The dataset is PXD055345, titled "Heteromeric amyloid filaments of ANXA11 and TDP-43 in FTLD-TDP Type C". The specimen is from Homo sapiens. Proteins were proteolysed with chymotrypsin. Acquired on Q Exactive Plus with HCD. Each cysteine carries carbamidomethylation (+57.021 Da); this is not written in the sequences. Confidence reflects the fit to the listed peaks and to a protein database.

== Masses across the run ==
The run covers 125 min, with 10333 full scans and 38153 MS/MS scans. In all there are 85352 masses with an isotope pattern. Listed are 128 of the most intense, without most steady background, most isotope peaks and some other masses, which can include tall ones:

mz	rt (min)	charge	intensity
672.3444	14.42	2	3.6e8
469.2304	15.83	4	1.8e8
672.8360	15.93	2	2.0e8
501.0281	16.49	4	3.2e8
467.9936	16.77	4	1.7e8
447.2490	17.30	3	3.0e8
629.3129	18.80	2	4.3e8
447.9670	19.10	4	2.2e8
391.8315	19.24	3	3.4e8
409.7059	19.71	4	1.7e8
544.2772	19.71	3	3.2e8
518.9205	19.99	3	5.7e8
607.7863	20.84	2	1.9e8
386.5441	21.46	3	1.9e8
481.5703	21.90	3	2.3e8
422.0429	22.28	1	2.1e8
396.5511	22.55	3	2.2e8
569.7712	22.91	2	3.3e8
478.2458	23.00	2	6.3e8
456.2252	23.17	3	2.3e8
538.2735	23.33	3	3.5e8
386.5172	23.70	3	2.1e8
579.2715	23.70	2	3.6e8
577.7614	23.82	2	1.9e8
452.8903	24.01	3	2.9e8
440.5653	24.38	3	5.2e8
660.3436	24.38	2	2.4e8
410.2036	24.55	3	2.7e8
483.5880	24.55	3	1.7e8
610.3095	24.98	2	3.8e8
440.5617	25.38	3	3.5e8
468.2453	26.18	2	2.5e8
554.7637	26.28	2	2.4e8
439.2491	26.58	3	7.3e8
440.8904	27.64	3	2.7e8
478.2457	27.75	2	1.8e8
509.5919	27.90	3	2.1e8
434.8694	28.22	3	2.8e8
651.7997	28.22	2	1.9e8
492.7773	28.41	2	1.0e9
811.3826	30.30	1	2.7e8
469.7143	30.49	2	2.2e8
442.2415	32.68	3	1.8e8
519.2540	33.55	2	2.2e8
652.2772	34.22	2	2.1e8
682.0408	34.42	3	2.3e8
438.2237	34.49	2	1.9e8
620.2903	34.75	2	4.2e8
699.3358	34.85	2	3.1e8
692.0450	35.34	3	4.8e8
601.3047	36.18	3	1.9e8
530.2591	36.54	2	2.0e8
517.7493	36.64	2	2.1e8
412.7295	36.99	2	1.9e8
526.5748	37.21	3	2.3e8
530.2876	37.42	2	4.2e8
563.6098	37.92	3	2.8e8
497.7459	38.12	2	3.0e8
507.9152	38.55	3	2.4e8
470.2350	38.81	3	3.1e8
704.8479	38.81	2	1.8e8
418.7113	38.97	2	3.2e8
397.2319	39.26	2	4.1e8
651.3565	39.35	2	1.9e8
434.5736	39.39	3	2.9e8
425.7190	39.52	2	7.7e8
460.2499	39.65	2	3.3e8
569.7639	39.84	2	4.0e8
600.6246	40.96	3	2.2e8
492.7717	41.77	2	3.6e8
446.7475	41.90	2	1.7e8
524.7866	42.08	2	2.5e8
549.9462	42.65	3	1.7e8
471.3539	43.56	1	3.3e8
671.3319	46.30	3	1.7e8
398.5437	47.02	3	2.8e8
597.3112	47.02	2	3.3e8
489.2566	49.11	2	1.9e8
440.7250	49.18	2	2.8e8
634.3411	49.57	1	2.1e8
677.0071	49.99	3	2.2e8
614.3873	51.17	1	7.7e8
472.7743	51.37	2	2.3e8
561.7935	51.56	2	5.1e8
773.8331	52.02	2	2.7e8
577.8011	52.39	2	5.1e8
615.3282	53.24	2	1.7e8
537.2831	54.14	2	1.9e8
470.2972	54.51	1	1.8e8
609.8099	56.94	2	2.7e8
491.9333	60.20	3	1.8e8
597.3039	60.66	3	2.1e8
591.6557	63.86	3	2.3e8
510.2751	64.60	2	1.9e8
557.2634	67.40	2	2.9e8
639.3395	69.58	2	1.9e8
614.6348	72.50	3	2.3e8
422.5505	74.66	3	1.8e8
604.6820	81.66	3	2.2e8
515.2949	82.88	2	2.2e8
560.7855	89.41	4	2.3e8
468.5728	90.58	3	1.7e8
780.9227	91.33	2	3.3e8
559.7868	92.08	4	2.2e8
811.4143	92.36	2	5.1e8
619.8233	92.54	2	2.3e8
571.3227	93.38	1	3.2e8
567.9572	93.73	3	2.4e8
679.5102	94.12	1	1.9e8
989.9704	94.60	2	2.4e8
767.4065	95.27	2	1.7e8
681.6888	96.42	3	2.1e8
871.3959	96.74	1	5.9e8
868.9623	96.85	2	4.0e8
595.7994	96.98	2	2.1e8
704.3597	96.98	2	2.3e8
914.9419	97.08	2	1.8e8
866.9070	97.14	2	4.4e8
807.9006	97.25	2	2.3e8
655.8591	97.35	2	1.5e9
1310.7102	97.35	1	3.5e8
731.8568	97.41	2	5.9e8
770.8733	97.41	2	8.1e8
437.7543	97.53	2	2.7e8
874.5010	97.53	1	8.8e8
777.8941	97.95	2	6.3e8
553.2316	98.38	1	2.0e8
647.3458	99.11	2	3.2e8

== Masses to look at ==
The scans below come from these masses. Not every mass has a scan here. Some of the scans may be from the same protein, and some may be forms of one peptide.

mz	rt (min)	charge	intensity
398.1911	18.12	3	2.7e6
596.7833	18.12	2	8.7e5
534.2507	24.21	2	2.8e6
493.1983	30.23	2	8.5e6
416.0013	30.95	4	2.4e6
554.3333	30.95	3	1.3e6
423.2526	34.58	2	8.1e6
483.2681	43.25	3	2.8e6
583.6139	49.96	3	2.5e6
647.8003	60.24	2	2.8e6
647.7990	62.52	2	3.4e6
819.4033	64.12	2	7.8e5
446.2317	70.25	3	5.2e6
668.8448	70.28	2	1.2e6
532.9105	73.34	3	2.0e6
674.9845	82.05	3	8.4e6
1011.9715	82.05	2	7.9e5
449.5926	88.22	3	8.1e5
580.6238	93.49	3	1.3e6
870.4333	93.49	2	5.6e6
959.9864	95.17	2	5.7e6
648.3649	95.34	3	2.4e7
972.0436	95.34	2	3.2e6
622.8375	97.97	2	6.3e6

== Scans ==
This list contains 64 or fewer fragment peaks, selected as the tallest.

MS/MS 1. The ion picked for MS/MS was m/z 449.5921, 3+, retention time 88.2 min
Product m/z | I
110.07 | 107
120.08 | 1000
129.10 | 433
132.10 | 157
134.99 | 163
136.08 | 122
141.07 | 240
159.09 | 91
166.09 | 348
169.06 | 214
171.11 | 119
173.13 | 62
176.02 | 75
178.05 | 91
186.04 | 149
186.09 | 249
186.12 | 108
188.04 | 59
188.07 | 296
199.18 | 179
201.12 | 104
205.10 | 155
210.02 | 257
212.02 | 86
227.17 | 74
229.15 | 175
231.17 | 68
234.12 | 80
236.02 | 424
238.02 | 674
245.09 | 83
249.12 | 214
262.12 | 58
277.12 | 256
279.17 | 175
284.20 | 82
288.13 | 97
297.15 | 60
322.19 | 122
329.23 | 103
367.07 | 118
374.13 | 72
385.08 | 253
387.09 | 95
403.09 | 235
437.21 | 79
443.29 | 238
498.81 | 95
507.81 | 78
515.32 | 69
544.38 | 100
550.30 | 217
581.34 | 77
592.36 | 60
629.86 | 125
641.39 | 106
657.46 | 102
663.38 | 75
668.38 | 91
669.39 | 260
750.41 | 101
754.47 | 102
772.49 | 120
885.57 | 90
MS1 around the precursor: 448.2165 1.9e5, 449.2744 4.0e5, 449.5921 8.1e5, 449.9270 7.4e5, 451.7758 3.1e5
Best match: ANFELDLGKKVL
Chance of being right: 0.99
From: Tyrosine-protein phosphatase non-receptor type 9 (PTPN9, P43378)
Peaks accounted for: 132.10: y1 | 231.17: y2 | 544.38: y5 | 657.46: y6 | 329.23: y6^2 | 772.49: y7 | 885.57: y8 | 443.29: y8^2 | 507.81: y9^2 | 581.34: y10^2 | 186.09: b2 | 754.47: y7-H2O | 498.81: y9-H2O^2 | 629.86: y11-NH3^2 | 169.06: b2-NH3 | 550.30: b10-NH3^2 | 120.08: imm. F

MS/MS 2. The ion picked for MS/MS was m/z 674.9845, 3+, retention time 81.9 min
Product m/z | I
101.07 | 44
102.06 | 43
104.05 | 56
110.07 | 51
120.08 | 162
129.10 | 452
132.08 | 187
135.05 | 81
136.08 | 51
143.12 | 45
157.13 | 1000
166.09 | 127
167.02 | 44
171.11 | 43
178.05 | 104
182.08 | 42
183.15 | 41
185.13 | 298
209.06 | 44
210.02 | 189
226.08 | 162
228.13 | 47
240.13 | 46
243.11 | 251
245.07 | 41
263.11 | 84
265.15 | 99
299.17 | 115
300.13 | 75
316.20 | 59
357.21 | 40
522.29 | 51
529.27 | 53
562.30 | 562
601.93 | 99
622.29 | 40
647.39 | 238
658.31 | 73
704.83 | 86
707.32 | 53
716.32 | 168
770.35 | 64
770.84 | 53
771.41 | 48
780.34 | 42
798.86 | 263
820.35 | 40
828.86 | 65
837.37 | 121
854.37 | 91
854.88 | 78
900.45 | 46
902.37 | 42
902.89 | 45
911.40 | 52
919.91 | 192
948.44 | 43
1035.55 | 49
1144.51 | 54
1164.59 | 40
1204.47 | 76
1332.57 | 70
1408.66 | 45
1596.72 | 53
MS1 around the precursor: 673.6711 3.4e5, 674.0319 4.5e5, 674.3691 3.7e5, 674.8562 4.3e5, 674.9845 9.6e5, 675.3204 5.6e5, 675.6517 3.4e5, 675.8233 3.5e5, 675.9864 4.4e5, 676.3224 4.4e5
Best match: AINQGMDEELERDEKVF
Chance of being right: 0.99
From: Pyruvate dehydrogenase E1 component subunit beta, mitochondrial (PDHB, P11177)
Peaks accounted for: 166.09: y1 | 265.15: y2 | 522.29: y4 | 1035.55: y8 | 1164.59: y9 | 1408.66: y11 | 704.83: y11^2 | 770.35: y12^2 | 1596.72: y13 | 798.86: y13^2 | 919.91: y15^2 | 185.13: b2 | 299.17: b3 | 911.40: y15-NH3^2 | 157.13: a2 | 300.13: internal NQG | 357.21: internal EKV | 529.27: internal RDEK | 101.07: imm. Q | 102.06: imm. E | 104.05: imm. M | 120.08: imm. F

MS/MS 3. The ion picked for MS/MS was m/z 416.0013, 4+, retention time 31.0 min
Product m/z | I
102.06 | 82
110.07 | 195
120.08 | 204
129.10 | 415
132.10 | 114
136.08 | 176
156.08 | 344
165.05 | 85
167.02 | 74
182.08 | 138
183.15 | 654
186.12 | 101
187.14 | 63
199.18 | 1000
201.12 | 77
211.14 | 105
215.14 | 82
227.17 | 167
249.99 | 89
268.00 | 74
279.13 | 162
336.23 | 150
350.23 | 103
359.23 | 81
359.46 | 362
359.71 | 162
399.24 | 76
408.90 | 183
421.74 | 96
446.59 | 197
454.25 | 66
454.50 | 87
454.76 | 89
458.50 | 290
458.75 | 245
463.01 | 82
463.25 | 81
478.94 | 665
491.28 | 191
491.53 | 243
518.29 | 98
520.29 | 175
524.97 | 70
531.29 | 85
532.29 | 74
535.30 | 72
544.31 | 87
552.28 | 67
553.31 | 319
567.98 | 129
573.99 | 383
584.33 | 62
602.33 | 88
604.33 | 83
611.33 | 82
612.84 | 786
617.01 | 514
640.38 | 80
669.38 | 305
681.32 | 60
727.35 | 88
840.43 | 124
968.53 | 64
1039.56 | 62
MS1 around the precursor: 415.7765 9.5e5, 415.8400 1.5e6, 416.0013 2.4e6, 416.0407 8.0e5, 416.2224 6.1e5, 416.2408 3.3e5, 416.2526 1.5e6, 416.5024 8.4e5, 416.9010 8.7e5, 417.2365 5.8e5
Best match: LIPIGKAKIERQGTH
Chance of being right: 0.99
From: Pyruvate dehydrogenase E1 component subunit beta, mitochondrial (PDHB, P11177)
Peaks accounted for: 156.08: y1 | 727.35: y6 | 840.43: y7 | 968.53: y8 | 1039.56: y9 | 520.29: y9^2 | 584.33: y10^2 | 612.84: y11^2 | 408.90: y11^3 | 669.38: y12^2 | 446.59: y12^3 | 478.94: y13^3 | 359.46: y13^4 | 227.17: b2 | 604.33: y11-NH3^2 | 199.18: a2 | 399.24: internal IER | 102.06: imm. E | 110.07: imm. H | 359.71: y13^4 13C

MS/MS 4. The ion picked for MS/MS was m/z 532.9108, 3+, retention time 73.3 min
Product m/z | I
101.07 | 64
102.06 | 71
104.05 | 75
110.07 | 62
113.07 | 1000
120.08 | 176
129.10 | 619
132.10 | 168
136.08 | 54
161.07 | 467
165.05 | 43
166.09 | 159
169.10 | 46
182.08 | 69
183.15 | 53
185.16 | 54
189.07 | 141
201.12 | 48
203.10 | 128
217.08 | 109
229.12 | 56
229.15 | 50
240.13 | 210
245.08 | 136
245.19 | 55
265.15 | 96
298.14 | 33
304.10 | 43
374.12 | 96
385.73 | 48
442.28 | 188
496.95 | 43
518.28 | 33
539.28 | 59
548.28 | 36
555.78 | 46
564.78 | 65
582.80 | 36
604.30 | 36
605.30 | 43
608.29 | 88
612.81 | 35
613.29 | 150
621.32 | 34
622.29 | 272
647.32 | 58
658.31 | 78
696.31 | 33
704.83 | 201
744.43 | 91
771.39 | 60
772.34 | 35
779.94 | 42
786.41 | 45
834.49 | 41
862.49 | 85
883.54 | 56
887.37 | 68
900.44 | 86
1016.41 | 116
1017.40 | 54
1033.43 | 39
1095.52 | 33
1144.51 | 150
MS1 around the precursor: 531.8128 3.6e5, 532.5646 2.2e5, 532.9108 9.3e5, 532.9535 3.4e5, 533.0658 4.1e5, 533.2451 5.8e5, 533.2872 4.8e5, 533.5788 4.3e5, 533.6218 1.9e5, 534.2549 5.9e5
Compared with scan 2, this peptide measures about 426.22 Da lighter. Recurring here: scan 2's y1, y2 and y11^2.
Best match: GMDEELERDEKVF
Chance of being right: 0.98
From: Pyruvate dehydrogenase E1 component subunit beta, mitochondrial (PDHB, P11177)
Peaks accounted for: 166.09: y1 | 265.15: y2 | 518.28: y8^2 | 582.80: y9^2 | 647.32: y10^2 | 704.83: y11^2 | 189.07: b2 | 304.10: b3 | 696.31: y11-NH3^2 | 161.07: a2 | 374.12: internal DEE | 102.06: imm. E | 104.05: imm. M | 120.08: imm. F

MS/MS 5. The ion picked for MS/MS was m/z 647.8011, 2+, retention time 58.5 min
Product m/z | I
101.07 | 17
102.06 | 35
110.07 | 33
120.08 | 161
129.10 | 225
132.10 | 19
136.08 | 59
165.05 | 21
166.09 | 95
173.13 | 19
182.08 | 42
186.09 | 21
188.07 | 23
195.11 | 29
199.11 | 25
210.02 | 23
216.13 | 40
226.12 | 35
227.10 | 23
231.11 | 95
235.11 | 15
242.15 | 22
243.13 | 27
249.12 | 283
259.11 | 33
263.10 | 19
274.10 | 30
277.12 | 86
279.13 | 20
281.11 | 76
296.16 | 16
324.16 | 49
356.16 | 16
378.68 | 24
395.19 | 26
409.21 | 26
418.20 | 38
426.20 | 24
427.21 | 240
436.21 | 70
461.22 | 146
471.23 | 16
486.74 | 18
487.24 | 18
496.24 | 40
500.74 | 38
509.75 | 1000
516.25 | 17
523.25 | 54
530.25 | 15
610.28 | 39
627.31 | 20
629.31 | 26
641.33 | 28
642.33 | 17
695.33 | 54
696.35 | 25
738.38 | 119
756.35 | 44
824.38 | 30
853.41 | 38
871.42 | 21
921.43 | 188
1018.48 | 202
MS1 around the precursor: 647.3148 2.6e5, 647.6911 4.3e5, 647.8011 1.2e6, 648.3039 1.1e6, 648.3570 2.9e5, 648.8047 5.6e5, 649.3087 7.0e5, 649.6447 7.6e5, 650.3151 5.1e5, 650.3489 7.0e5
Best match: EFPPEAQSKDF
Chance of being right: 0.99
From: Pyruvate dehydrogenase E1 component subunit beta, mitochondrial (PDHB, P11177)
Peaks accounted for: 166.09: y1 | 281.11: y2 | 409.21: y3 | 496.24: y4 | 695.33: y6 | 824.38: y7 | 921.43: y8 | 461.22: y8^2 | 1018.48: y9 | 509.75: y9^2 | 277.12: b2 | 263.10: y2-H2O | 500.74: y9-H2O^2 | 259.11: b2-H2O | 356.16: b3-H2O | 102.06: a1 | 249.12: a2 | 195.11: internal PP | 199.11: internal PE-CO | 216.13: internal SK | 227.10: internal PE | 324.16: internal PPE | 395.19: internal PPEA | 426.20: internal PEAQ | 523.25: internal PPEAQ | 610.28: internal PPEAQS | 101.07: imm. Q | 120.08: imm. F

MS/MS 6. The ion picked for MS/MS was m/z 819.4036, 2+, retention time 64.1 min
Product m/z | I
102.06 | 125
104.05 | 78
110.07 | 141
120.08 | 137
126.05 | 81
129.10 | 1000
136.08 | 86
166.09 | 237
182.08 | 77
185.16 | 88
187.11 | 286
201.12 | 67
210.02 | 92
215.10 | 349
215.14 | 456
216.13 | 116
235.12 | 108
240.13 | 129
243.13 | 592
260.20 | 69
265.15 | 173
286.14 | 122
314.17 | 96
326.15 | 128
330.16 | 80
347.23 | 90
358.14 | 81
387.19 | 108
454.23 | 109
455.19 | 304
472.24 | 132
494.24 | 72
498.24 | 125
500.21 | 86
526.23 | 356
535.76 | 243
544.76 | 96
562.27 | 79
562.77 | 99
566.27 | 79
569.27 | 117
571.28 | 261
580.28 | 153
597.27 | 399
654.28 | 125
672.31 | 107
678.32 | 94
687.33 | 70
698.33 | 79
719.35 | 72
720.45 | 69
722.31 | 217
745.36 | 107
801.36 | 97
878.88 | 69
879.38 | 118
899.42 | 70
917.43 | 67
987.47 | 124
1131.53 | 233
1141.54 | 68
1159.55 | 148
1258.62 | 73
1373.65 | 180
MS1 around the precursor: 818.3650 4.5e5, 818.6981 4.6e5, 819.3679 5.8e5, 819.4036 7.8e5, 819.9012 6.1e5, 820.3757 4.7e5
Best match: LESSAKENQTAVDVF
Chance of being right: 0.99
From: GTP-binding protein Rheb (RHEB, Q15382)
Peaks accounted for: 166.09: y1 | 265.15: y2 | 243.13: b2 | 330.16: b3 | 987.47: b9 | 494.24: b9^2 | 544.76: b10^2 | 1159.55: b11 | 580.28: b11^2 | 1258.62: b12 | 1373.65: b13 | 687.33: b13^2 | 535.76: b10-H2O^2 | 1141.54: b11-H2O | 571.28: b11-H2O^2 | 678.32: b13-H2O^2 | 215.14: a2 | 286.14: internal AVD | 314.17: internal VDV | 387.19: internal TAVD | 102.06: imm. E | 120.08: imm. F

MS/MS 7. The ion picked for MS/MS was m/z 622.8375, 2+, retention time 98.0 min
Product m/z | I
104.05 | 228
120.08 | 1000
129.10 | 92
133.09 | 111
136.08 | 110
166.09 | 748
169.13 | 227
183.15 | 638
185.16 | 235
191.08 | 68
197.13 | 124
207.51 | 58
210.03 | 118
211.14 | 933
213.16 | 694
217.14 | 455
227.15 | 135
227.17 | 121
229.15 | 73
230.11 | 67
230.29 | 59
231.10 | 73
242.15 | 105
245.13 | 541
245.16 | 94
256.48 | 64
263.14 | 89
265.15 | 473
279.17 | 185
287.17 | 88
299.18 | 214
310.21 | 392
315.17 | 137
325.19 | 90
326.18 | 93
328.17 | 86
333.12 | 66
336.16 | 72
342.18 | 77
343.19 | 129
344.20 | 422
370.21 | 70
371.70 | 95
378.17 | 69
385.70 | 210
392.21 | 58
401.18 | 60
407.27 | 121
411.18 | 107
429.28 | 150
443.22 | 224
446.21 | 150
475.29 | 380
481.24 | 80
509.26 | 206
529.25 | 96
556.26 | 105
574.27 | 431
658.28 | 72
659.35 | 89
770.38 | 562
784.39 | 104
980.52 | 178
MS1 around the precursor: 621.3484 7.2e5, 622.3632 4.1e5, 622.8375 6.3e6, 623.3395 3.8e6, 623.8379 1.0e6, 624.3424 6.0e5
Best match: MSGGLQPVPIVF
Chance of being right: 0.99
From: Pyruvate dehydrogenase E1 component subunit beta, mitochondrial (PDHB, P11177)
Peaks accounted for: 166.09: y1 | 265.15: y2 | 475.29: y4 | 333.12: b4 | 446.21: b5 | 574.27: b6 | 770.38: b8 | 980.52: b10 | 556.26: b6-H2O | 191.08: a2 | 310.21: internal VPI | 315.17: internal SGGL | 325.19: internal QPV | 407.27: internal PVPI | 104.05: imm. M | 120.08: imm. F

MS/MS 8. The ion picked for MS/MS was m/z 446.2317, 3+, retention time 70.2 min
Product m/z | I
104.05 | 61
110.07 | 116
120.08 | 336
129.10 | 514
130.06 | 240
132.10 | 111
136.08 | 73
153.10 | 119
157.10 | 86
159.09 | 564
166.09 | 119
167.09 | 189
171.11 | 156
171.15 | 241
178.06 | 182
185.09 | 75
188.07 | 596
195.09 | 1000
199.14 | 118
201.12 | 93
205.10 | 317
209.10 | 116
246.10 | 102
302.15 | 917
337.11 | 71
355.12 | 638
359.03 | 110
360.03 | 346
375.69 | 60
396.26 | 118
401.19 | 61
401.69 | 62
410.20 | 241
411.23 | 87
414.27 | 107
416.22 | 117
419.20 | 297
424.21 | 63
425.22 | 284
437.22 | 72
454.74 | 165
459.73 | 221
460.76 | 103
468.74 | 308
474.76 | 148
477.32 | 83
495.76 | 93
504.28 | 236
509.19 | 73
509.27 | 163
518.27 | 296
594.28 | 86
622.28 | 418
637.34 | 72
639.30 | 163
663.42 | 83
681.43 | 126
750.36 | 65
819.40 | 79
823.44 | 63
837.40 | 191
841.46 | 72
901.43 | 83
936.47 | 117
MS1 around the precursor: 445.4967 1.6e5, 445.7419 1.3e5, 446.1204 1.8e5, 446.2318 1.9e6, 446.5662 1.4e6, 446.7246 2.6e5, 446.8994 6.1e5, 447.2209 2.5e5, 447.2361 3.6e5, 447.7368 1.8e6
Best match: GHCPGLKVVSPW
Chance of being right: 0.99
From: Pyruvate dehydrogenase E1 component subunit beta, mitochondrial (PDHB, P11177)
Peaks accounted for: 205.10: y1 | 302.15: y2 | 195.09: b2 | 355.12: b3 | 178.06: b3^2 | 509.19: b5 | 622.28: b6 | 375.69: b7^2 | 425.22: b8^2 | 474.76: b9^2 | 518.27: b10^2 | 337.11: b3-H2O | 416.22: b8-H2O^2 | 509.27: b10-H2O^2 | 167.09: a2 | 594.28: a6 | 157.10: internal SP-CO | 171.11: internal GL | 171.15: internal VV-CO | 185.09: internal SP | 199.14: internal VV | 396.26: internal PGLK | 414.27: internal KVVS | 110.07: imm. H | 159.09: imm. W

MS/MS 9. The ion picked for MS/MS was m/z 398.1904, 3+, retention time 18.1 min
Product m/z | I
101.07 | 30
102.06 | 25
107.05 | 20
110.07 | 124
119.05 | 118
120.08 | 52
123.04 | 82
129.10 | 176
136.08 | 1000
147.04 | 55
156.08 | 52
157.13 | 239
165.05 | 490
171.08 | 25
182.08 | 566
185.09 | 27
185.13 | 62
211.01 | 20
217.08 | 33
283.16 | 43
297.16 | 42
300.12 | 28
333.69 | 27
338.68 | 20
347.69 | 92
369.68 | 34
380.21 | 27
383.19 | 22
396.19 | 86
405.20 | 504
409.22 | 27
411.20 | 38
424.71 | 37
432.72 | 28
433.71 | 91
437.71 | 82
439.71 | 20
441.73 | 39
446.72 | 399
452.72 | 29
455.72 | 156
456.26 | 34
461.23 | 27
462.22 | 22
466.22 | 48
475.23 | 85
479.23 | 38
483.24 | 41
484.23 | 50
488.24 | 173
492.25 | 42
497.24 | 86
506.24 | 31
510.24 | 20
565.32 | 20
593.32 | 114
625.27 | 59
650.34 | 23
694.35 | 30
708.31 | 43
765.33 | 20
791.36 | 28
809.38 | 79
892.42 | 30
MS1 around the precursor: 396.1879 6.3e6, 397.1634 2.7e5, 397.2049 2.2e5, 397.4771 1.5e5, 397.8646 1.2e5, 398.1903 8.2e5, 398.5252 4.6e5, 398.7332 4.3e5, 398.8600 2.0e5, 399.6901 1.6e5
Best match: ALDRHTDTTY
Chance of being right: 0.99
From: Trimethyllysine dioxygenase, mitochondrial (TMLHE, Q9NVH6)
Peaks accounted for: 182.08: y1 | 185.13: b2 | 456.26: b4 | 593.32: b5 | 297.16: b5^2 | 347.69: b6^2 | 809.38: b7 | 405.20: b7^2 | 455.72: b8^2 | 506.24: b9^2 | 338.68: b6-H2O^2 | 396.19: b7-H2O^2 | 446.72: b8-H2O^2 | 497.24: b9-H2O^2 | 157.13: a2 | 565.32: a5 | 217.08: internal TD | 510.24: internal DRHT | 110.07: imm. H | 136.08: imm. Y

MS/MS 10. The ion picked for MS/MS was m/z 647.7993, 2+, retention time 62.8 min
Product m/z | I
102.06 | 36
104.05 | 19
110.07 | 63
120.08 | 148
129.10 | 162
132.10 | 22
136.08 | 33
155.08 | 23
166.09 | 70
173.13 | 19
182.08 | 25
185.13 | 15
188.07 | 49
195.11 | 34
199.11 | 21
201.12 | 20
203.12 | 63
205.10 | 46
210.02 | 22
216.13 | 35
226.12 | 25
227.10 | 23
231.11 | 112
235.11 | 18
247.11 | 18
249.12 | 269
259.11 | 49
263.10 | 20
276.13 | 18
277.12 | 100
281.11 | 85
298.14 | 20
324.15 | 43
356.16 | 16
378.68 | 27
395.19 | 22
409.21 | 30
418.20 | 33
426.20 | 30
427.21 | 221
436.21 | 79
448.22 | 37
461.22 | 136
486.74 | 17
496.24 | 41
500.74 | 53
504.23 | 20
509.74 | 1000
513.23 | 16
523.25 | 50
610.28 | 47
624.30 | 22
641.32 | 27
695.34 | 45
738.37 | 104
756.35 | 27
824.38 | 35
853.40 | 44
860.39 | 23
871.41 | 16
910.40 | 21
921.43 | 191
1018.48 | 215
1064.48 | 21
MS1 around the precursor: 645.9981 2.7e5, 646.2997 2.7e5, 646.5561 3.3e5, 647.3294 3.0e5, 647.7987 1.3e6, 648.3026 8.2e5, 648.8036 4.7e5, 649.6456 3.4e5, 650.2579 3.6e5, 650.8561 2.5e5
The same precursor as scan 5, but 4 min later. The peaks in common include that scan's y3, y4, y6, y7, y8, y8^2, y9 and y9^2.
Best match: EFPPEAQSKDF
Chance of being right: 0.99
From: Pyruvate dehydrogenase E1 component subunit beta, mitochondrial (PDHB, P11177)
Peaks accounted for: 166.09: y1 | 281.11: y2 | 409.21: y3 | 496.24: y4 | 624.30: y5 | 695.34: y6 | 824.38: y7 | 921.43: y8 | 461.22: y8^2 | 1018.48: y9 | 509.74: y9^2 | 277.12: b2 | 263.10: y2-H2O | 500.74: y9-H2O^2 | 259.11: b2-H2O | 356.16: b3-H2O | 102.06: a1 | 249.12: a2 | 195.11: internal PP | 199.11: internal PE-CO | 216.13: internal SK | 227.10: internal PE | 298.14: internal PEA | 324.15: internal PPE | 395.19: internal PPEA | 426.20: internal PEAQ | 513.23: internal PEAQS | 523.25: internal PPEAQ | 610.28: internal PPEAQS | 641.32: internal PEAQSK | 120.08: imm. F

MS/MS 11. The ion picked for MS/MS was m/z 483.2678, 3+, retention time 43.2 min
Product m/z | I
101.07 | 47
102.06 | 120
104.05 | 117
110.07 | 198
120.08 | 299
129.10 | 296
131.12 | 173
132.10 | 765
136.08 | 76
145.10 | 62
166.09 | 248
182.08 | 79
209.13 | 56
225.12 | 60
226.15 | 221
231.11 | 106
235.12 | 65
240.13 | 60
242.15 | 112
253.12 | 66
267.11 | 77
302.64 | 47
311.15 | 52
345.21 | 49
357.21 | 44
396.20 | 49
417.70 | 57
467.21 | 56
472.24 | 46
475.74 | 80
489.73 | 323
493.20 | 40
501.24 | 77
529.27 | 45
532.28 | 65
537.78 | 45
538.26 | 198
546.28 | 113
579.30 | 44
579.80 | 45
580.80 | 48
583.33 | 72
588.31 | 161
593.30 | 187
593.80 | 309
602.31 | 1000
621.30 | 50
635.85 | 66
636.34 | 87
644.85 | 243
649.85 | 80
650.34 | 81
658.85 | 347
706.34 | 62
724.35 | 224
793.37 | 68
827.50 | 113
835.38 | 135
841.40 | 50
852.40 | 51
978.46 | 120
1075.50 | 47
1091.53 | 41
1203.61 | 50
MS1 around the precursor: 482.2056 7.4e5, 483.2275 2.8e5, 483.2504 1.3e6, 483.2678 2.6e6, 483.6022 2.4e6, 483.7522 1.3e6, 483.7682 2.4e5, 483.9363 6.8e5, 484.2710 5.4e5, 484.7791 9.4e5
Best match: KPHEEPLRSEIL
Chance of being right: 0.90
From: Tyrosine-protein phosphatase non-receptor type 9 (PTPN9, P43378)
Peaks accounted for: 132.10: y1 | 827.50: y7 | 226.15: b2 | 621.30: b5 | 311.15: b5^2 | 537.78: b9^2 | 1203.61: b10 | 602.31: b10^2 | 658.85: b11^2 | 357.21: y6-NH3^2 | 209.13: b2-NH3 | 345.21: b3-H2O | 302.64: b5-NH3^2 | 593.30: b10-H2O^2 | 593.80: b10-NH3^2 | 649.85: b11-H2O^2 | 650.34: b11-NH3^2 | 235.12: internal PH | 267.11: internal HE | 493.20: internal PHEE | 102.06: imm. E | 110.07: imm. H

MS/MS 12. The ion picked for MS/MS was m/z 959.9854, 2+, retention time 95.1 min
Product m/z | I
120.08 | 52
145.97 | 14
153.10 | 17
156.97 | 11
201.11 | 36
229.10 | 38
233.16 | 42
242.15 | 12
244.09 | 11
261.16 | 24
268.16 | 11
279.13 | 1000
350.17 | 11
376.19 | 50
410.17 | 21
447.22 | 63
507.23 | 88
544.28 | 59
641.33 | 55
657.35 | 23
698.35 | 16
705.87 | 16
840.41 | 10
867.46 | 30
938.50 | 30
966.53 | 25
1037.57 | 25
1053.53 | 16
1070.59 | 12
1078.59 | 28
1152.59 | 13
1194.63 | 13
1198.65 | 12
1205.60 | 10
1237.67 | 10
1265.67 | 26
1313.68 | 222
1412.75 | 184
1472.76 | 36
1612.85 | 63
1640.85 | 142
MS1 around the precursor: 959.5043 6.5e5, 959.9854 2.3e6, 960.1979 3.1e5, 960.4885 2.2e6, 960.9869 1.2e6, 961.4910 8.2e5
Best match: FLDAPAVRVTGADVPMPY
Chance of being right: 0.99
From: Pyruvate dehydrogenase E1 component subunit beta, mitochondrial (PDHB, P11177)
Peaks accounted for: 279.13: y2 | 410.17: y3 | 507.23: y4 | 1205.60: y11 | 1472.76: y14 | 261.16: b2 | 376.19: b3 | 447.22: b4 | 544.28: b5 | 1070.59: b10 | 1198.65: b12 | 1313.68: b13 | 657.35: b13^2 | 1412.75: b14 | 1640.85: b16 | 233.16: a2 | 1612.85: a16 | 201.11: internal PM-CO | 229.10: internal PM | 244.09: internal GAD | 268.16: internal PAV | 120.08: imm. F

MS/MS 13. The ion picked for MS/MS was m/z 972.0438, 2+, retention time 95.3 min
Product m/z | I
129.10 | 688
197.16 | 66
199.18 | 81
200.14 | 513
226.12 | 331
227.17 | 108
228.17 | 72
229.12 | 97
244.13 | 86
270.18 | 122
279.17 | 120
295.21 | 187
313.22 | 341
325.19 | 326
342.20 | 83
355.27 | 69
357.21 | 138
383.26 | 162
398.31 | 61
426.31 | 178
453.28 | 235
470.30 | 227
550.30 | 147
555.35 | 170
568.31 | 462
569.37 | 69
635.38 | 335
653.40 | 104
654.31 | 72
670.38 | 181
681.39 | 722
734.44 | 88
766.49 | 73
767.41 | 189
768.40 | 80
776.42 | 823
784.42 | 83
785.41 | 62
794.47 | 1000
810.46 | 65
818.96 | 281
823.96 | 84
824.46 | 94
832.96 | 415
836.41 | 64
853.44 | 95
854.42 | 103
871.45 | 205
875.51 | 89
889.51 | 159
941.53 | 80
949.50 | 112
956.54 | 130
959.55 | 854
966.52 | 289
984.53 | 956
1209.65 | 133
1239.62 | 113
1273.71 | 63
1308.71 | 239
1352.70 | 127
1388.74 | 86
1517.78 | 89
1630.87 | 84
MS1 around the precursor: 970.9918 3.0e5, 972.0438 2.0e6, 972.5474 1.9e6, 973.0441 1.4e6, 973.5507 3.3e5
Best match: AKILEDNSIPQVKDIIF
Chance of being right: 0.99
From: Pyruvate dehydrogenase E1 component subunit beta, mitochondrial (PDHB, P11177)
Peaks accounted for: 279.17: y2 | 635.38: y5 | 734.44: y6 | 959.55: y8 | 1273.71: y11 | 1388.74: y12 | 1517.78: y13 | 1630.87: y14 | 200.14: b2 | 313.22: b3 | 426.31: b4 | 555.35: b5 | 670.38: b6 | 784.42: b7 | 871.45: b8 | 984.53: b9 | 1209.65: b11 | 1308.71: b12 | 776.42: b14^2 | 832.96: b15^2 | 889.51: b16^2 | 295.21: b3-H2O | 853.44: b8-H2O | 854.42: b8-NH3 | 966.52: b9-H2O | 823.96: b15-H2O^2 | 824.46: b15-NH3^2 | 398.31: a4 | 956.54: a9 | 199.18: internal IL-CO | 226.12: internal PQ | 227.17: internal IL | 228.17: internal VK | 229.12: internal DI | 244.13: internal KD | 325.19: internal PQV | 342.20: internal DII | 355.27: internal KIL | 357.21: internal KDI | 453.28: internal PQVK | 470.30: internal KDII | 568.31: internal PQVKD | 681.39: internal PQVKDI

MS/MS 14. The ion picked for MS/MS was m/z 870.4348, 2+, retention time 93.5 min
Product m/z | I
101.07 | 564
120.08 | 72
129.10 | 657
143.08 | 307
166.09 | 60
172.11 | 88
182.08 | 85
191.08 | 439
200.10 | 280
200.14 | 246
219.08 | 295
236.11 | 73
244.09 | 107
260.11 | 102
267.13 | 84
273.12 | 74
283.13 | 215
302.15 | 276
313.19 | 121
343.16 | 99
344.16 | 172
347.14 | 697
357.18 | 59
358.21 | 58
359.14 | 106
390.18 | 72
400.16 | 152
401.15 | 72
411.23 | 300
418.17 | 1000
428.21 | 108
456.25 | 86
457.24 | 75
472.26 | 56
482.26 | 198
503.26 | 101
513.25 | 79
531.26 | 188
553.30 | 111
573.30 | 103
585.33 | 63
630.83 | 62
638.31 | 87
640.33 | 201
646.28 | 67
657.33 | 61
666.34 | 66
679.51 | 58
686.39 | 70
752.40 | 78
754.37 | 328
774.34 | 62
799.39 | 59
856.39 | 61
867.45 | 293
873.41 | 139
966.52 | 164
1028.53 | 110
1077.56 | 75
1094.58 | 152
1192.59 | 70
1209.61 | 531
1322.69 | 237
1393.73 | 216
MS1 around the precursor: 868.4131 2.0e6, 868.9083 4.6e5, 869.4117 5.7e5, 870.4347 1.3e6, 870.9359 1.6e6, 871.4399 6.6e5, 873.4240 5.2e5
Best match: SMQAIDQVINSAAKTY
Chance of being right: 0.99
From: Pyruvate dehydrogenase E1 component subunit beta, mitochondrial (PDHB, P11177)
Peaks accounted for: 182.08: y1 | 283.13: y2 | 411.23: y3 | 482.26: y4 | 553.30: y5 | 640.33: y6 | 754.37: y7 | 867.45: y8 | 966.52: y9 | 1094.58: y10 | 1209.61: y11 | 1322.69: y12 | 1393.73: y13 | 219.08: b2 | 347.14: b3 | 418.17: b4 | 531.26: b5 | 646.28: b6 | 774.34: b7 | 873.41: b8 | 1077.56: y10-NH3 | 1192.59: y11-NH3 | 752.40: y14-H2O^2 | 400.16: b4-H2O | 401.15: b4-NH3 | 513.25: b5-H2O | 856.39: b8-NH3 | 191.08: a2 | 390.18: a4 | 503.26: a5 | 143.08: internal AA | 172.11: internal QA-CO | 200.10: internal QA | 200.14: internal AK | 244.09: internal DQ | 260.11: internal MQ | 273.12: internal NSA | 313.19: internal QAI | 343.16: internal DQV | 344.16: internal NSAA | 357.18: internal IDQ | 358.21: internal SAAK | 428.21: internal QAID | 456.25: internal IDQV | 101.07: imm. Q

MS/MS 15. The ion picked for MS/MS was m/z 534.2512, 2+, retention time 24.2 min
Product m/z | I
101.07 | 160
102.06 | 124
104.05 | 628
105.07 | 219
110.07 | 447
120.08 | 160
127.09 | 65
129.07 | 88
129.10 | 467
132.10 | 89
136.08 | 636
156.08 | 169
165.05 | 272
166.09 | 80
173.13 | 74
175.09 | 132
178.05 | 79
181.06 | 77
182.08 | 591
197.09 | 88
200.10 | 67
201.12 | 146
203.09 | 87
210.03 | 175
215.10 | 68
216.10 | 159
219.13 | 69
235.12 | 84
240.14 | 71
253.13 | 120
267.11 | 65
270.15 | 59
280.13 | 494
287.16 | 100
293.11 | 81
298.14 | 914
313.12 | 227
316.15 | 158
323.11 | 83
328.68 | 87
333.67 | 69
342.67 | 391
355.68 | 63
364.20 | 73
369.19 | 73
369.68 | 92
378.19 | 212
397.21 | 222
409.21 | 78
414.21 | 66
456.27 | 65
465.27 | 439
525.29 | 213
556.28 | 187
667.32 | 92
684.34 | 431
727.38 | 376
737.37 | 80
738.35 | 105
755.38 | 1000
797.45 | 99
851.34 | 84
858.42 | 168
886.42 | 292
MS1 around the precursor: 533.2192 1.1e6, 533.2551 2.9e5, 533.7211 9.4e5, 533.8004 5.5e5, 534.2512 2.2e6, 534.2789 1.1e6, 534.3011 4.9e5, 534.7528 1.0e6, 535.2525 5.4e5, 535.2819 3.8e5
Best match: QREAAQAMY
Chance of being right: 0.99
From: NADH dehydrogenase [ubiquinone] 1 alpha subcomplex assembly factor 3 (NDUFAF3, Q9BU61)
Peaks accounted for: 182.08: y1 | 313.12: y2 | 414.21: b3 | 556.28: b5 | 684.34: b6 | 342.67: b6^2 | 755.38: b7 | 378.19: b7^2 | 886.42: b8 | 333.67: b6-H2O^2 | 737.37: b7-H2O | 738.35: b7-NH3 | 369.19: b7-H2O^2 | 369.68: b7-NH3^2 | 101.07: a1 | 727.38: a7 | 858.42: a8 | 175.09: internal AM-CO | 200.10: internal AQ | 203.09: internal AM | 102.06: imm. E | 104.05: imm. M | 136.08: imm. Y

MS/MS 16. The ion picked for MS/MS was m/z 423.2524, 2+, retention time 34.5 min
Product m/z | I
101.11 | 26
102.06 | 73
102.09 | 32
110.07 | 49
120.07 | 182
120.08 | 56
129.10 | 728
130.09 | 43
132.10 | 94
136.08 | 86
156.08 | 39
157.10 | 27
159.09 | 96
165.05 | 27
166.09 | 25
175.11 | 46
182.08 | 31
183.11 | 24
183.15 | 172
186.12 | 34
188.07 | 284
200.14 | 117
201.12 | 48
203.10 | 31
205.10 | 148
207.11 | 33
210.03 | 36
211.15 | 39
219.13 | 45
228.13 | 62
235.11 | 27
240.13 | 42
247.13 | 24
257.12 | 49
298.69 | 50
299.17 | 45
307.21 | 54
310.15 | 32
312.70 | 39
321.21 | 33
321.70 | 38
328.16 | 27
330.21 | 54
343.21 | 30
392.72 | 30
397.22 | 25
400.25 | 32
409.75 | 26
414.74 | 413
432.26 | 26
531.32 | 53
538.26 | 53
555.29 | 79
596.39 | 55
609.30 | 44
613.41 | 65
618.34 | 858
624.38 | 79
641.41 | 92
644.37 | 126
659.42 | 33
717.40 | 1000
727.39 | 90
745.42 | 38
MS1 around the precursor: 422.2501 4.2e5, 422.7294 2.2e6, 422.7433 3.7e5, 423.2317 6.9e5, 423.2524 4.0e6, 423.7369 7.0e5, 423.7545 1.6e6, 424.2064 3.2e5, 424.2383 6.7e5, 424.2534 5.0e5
Best match: KVSRGLW
Chance of being right: 0.65
From: Pyruvate dehydrogenase E1 component subunit beta, mitochondrial (PDHB, P11177), if the peptide is right
Peaks accounted for: 205.10: y1 | 618.34: y5 | 717.40: y6 | 641.41: b6 | 321.21: b6^2 | 211.15: b2-NH3 | 624.38: b6-NH3 | 312.70: b6-NH3^2 | 101.11: a1 | 613.41: a6 | 414.74: parent-NH3^2 | 343.21: internal VSR | 159.09: imm. W

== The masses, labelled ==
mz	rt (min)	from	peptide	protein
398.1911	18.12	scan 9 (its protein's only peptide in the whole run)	ALDRHTDTTY	TMLHE (rests on one peptide)
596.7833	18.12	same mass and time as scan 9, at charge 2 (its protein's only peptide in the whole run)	ALDRHTDTTY	TMLHE (rests on one peptide)
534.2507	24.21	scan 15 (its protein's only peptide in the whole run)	QREAAQAMY	NDUFAF3 (rests on one peptide)
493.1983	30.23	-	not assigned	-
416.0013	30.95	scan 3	LIPIGKAKIERQGTH	PDHB
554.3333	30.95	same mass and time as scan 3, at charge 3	LIPIGKAKIERQGTH	PDHB
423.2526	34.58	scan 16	KVSRGLW (uncertain)	PDHB, if the peptide is right
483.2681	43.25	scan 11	KPHEEPLRSEIL	PTPN9
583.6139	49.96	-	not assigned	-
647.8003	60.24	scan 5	EFPPEAQSKDF	PDHB
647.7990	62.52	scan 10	EFPPEAQSKDF	PDHB
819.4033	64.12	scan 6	LESSAKENQTAVDVF	RHEB
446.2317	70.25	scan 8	GHCPGLKVVSPW	PDHB
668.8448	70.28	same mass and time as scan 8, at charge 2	GHCPGLKVVSPW	PDHB
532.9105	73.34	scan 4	GMDEELERDEKVF	PDHB
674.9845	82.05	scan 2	AINQGMDEELERDEKVF	PDHB
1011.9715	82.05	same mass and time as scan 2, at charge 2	AINQGMDEELERDEKVF	PDHB
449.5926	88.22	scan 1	ANFELDLGKKVL	PTPN9
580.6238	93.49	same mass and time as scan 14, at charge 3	SMQAIDQVINSAAKTY	PDHB
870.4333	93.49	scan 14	SMQAIDQVINSAAKTY	PDHB
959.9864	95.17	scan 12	FLDAPAVRVTGADVPMPY	PDHB
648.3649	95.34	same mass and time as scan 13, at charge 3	AKILEDNSIPQVKDIIF	PDHB
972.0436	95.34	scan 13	AKILEDNSIPQVKDIIF	PDHB
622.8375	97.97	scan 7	MSGGLQPVPIVF	PDHB

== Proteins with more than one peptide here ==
- Scans 1 and 11: 2 peptides of Tyrosine-protein phosphatase non-receptor type 9 (PTPN9, P43378). These scans cover residues 81-92 and 161-172 of its 593 residues.
- Scans 2, 3, 4, 5, 7, 8, 10, 12, 13 and 14: 9 peptides of Pyruvate dehydrogenase E1 component subunit beta, mitochondrial (PDHB, P11177). These scans cover residues 38-54, 116-131, 133-144, 167-178, 211-236 and 317-351 of its 359 residues. Scan 16 may belong here too.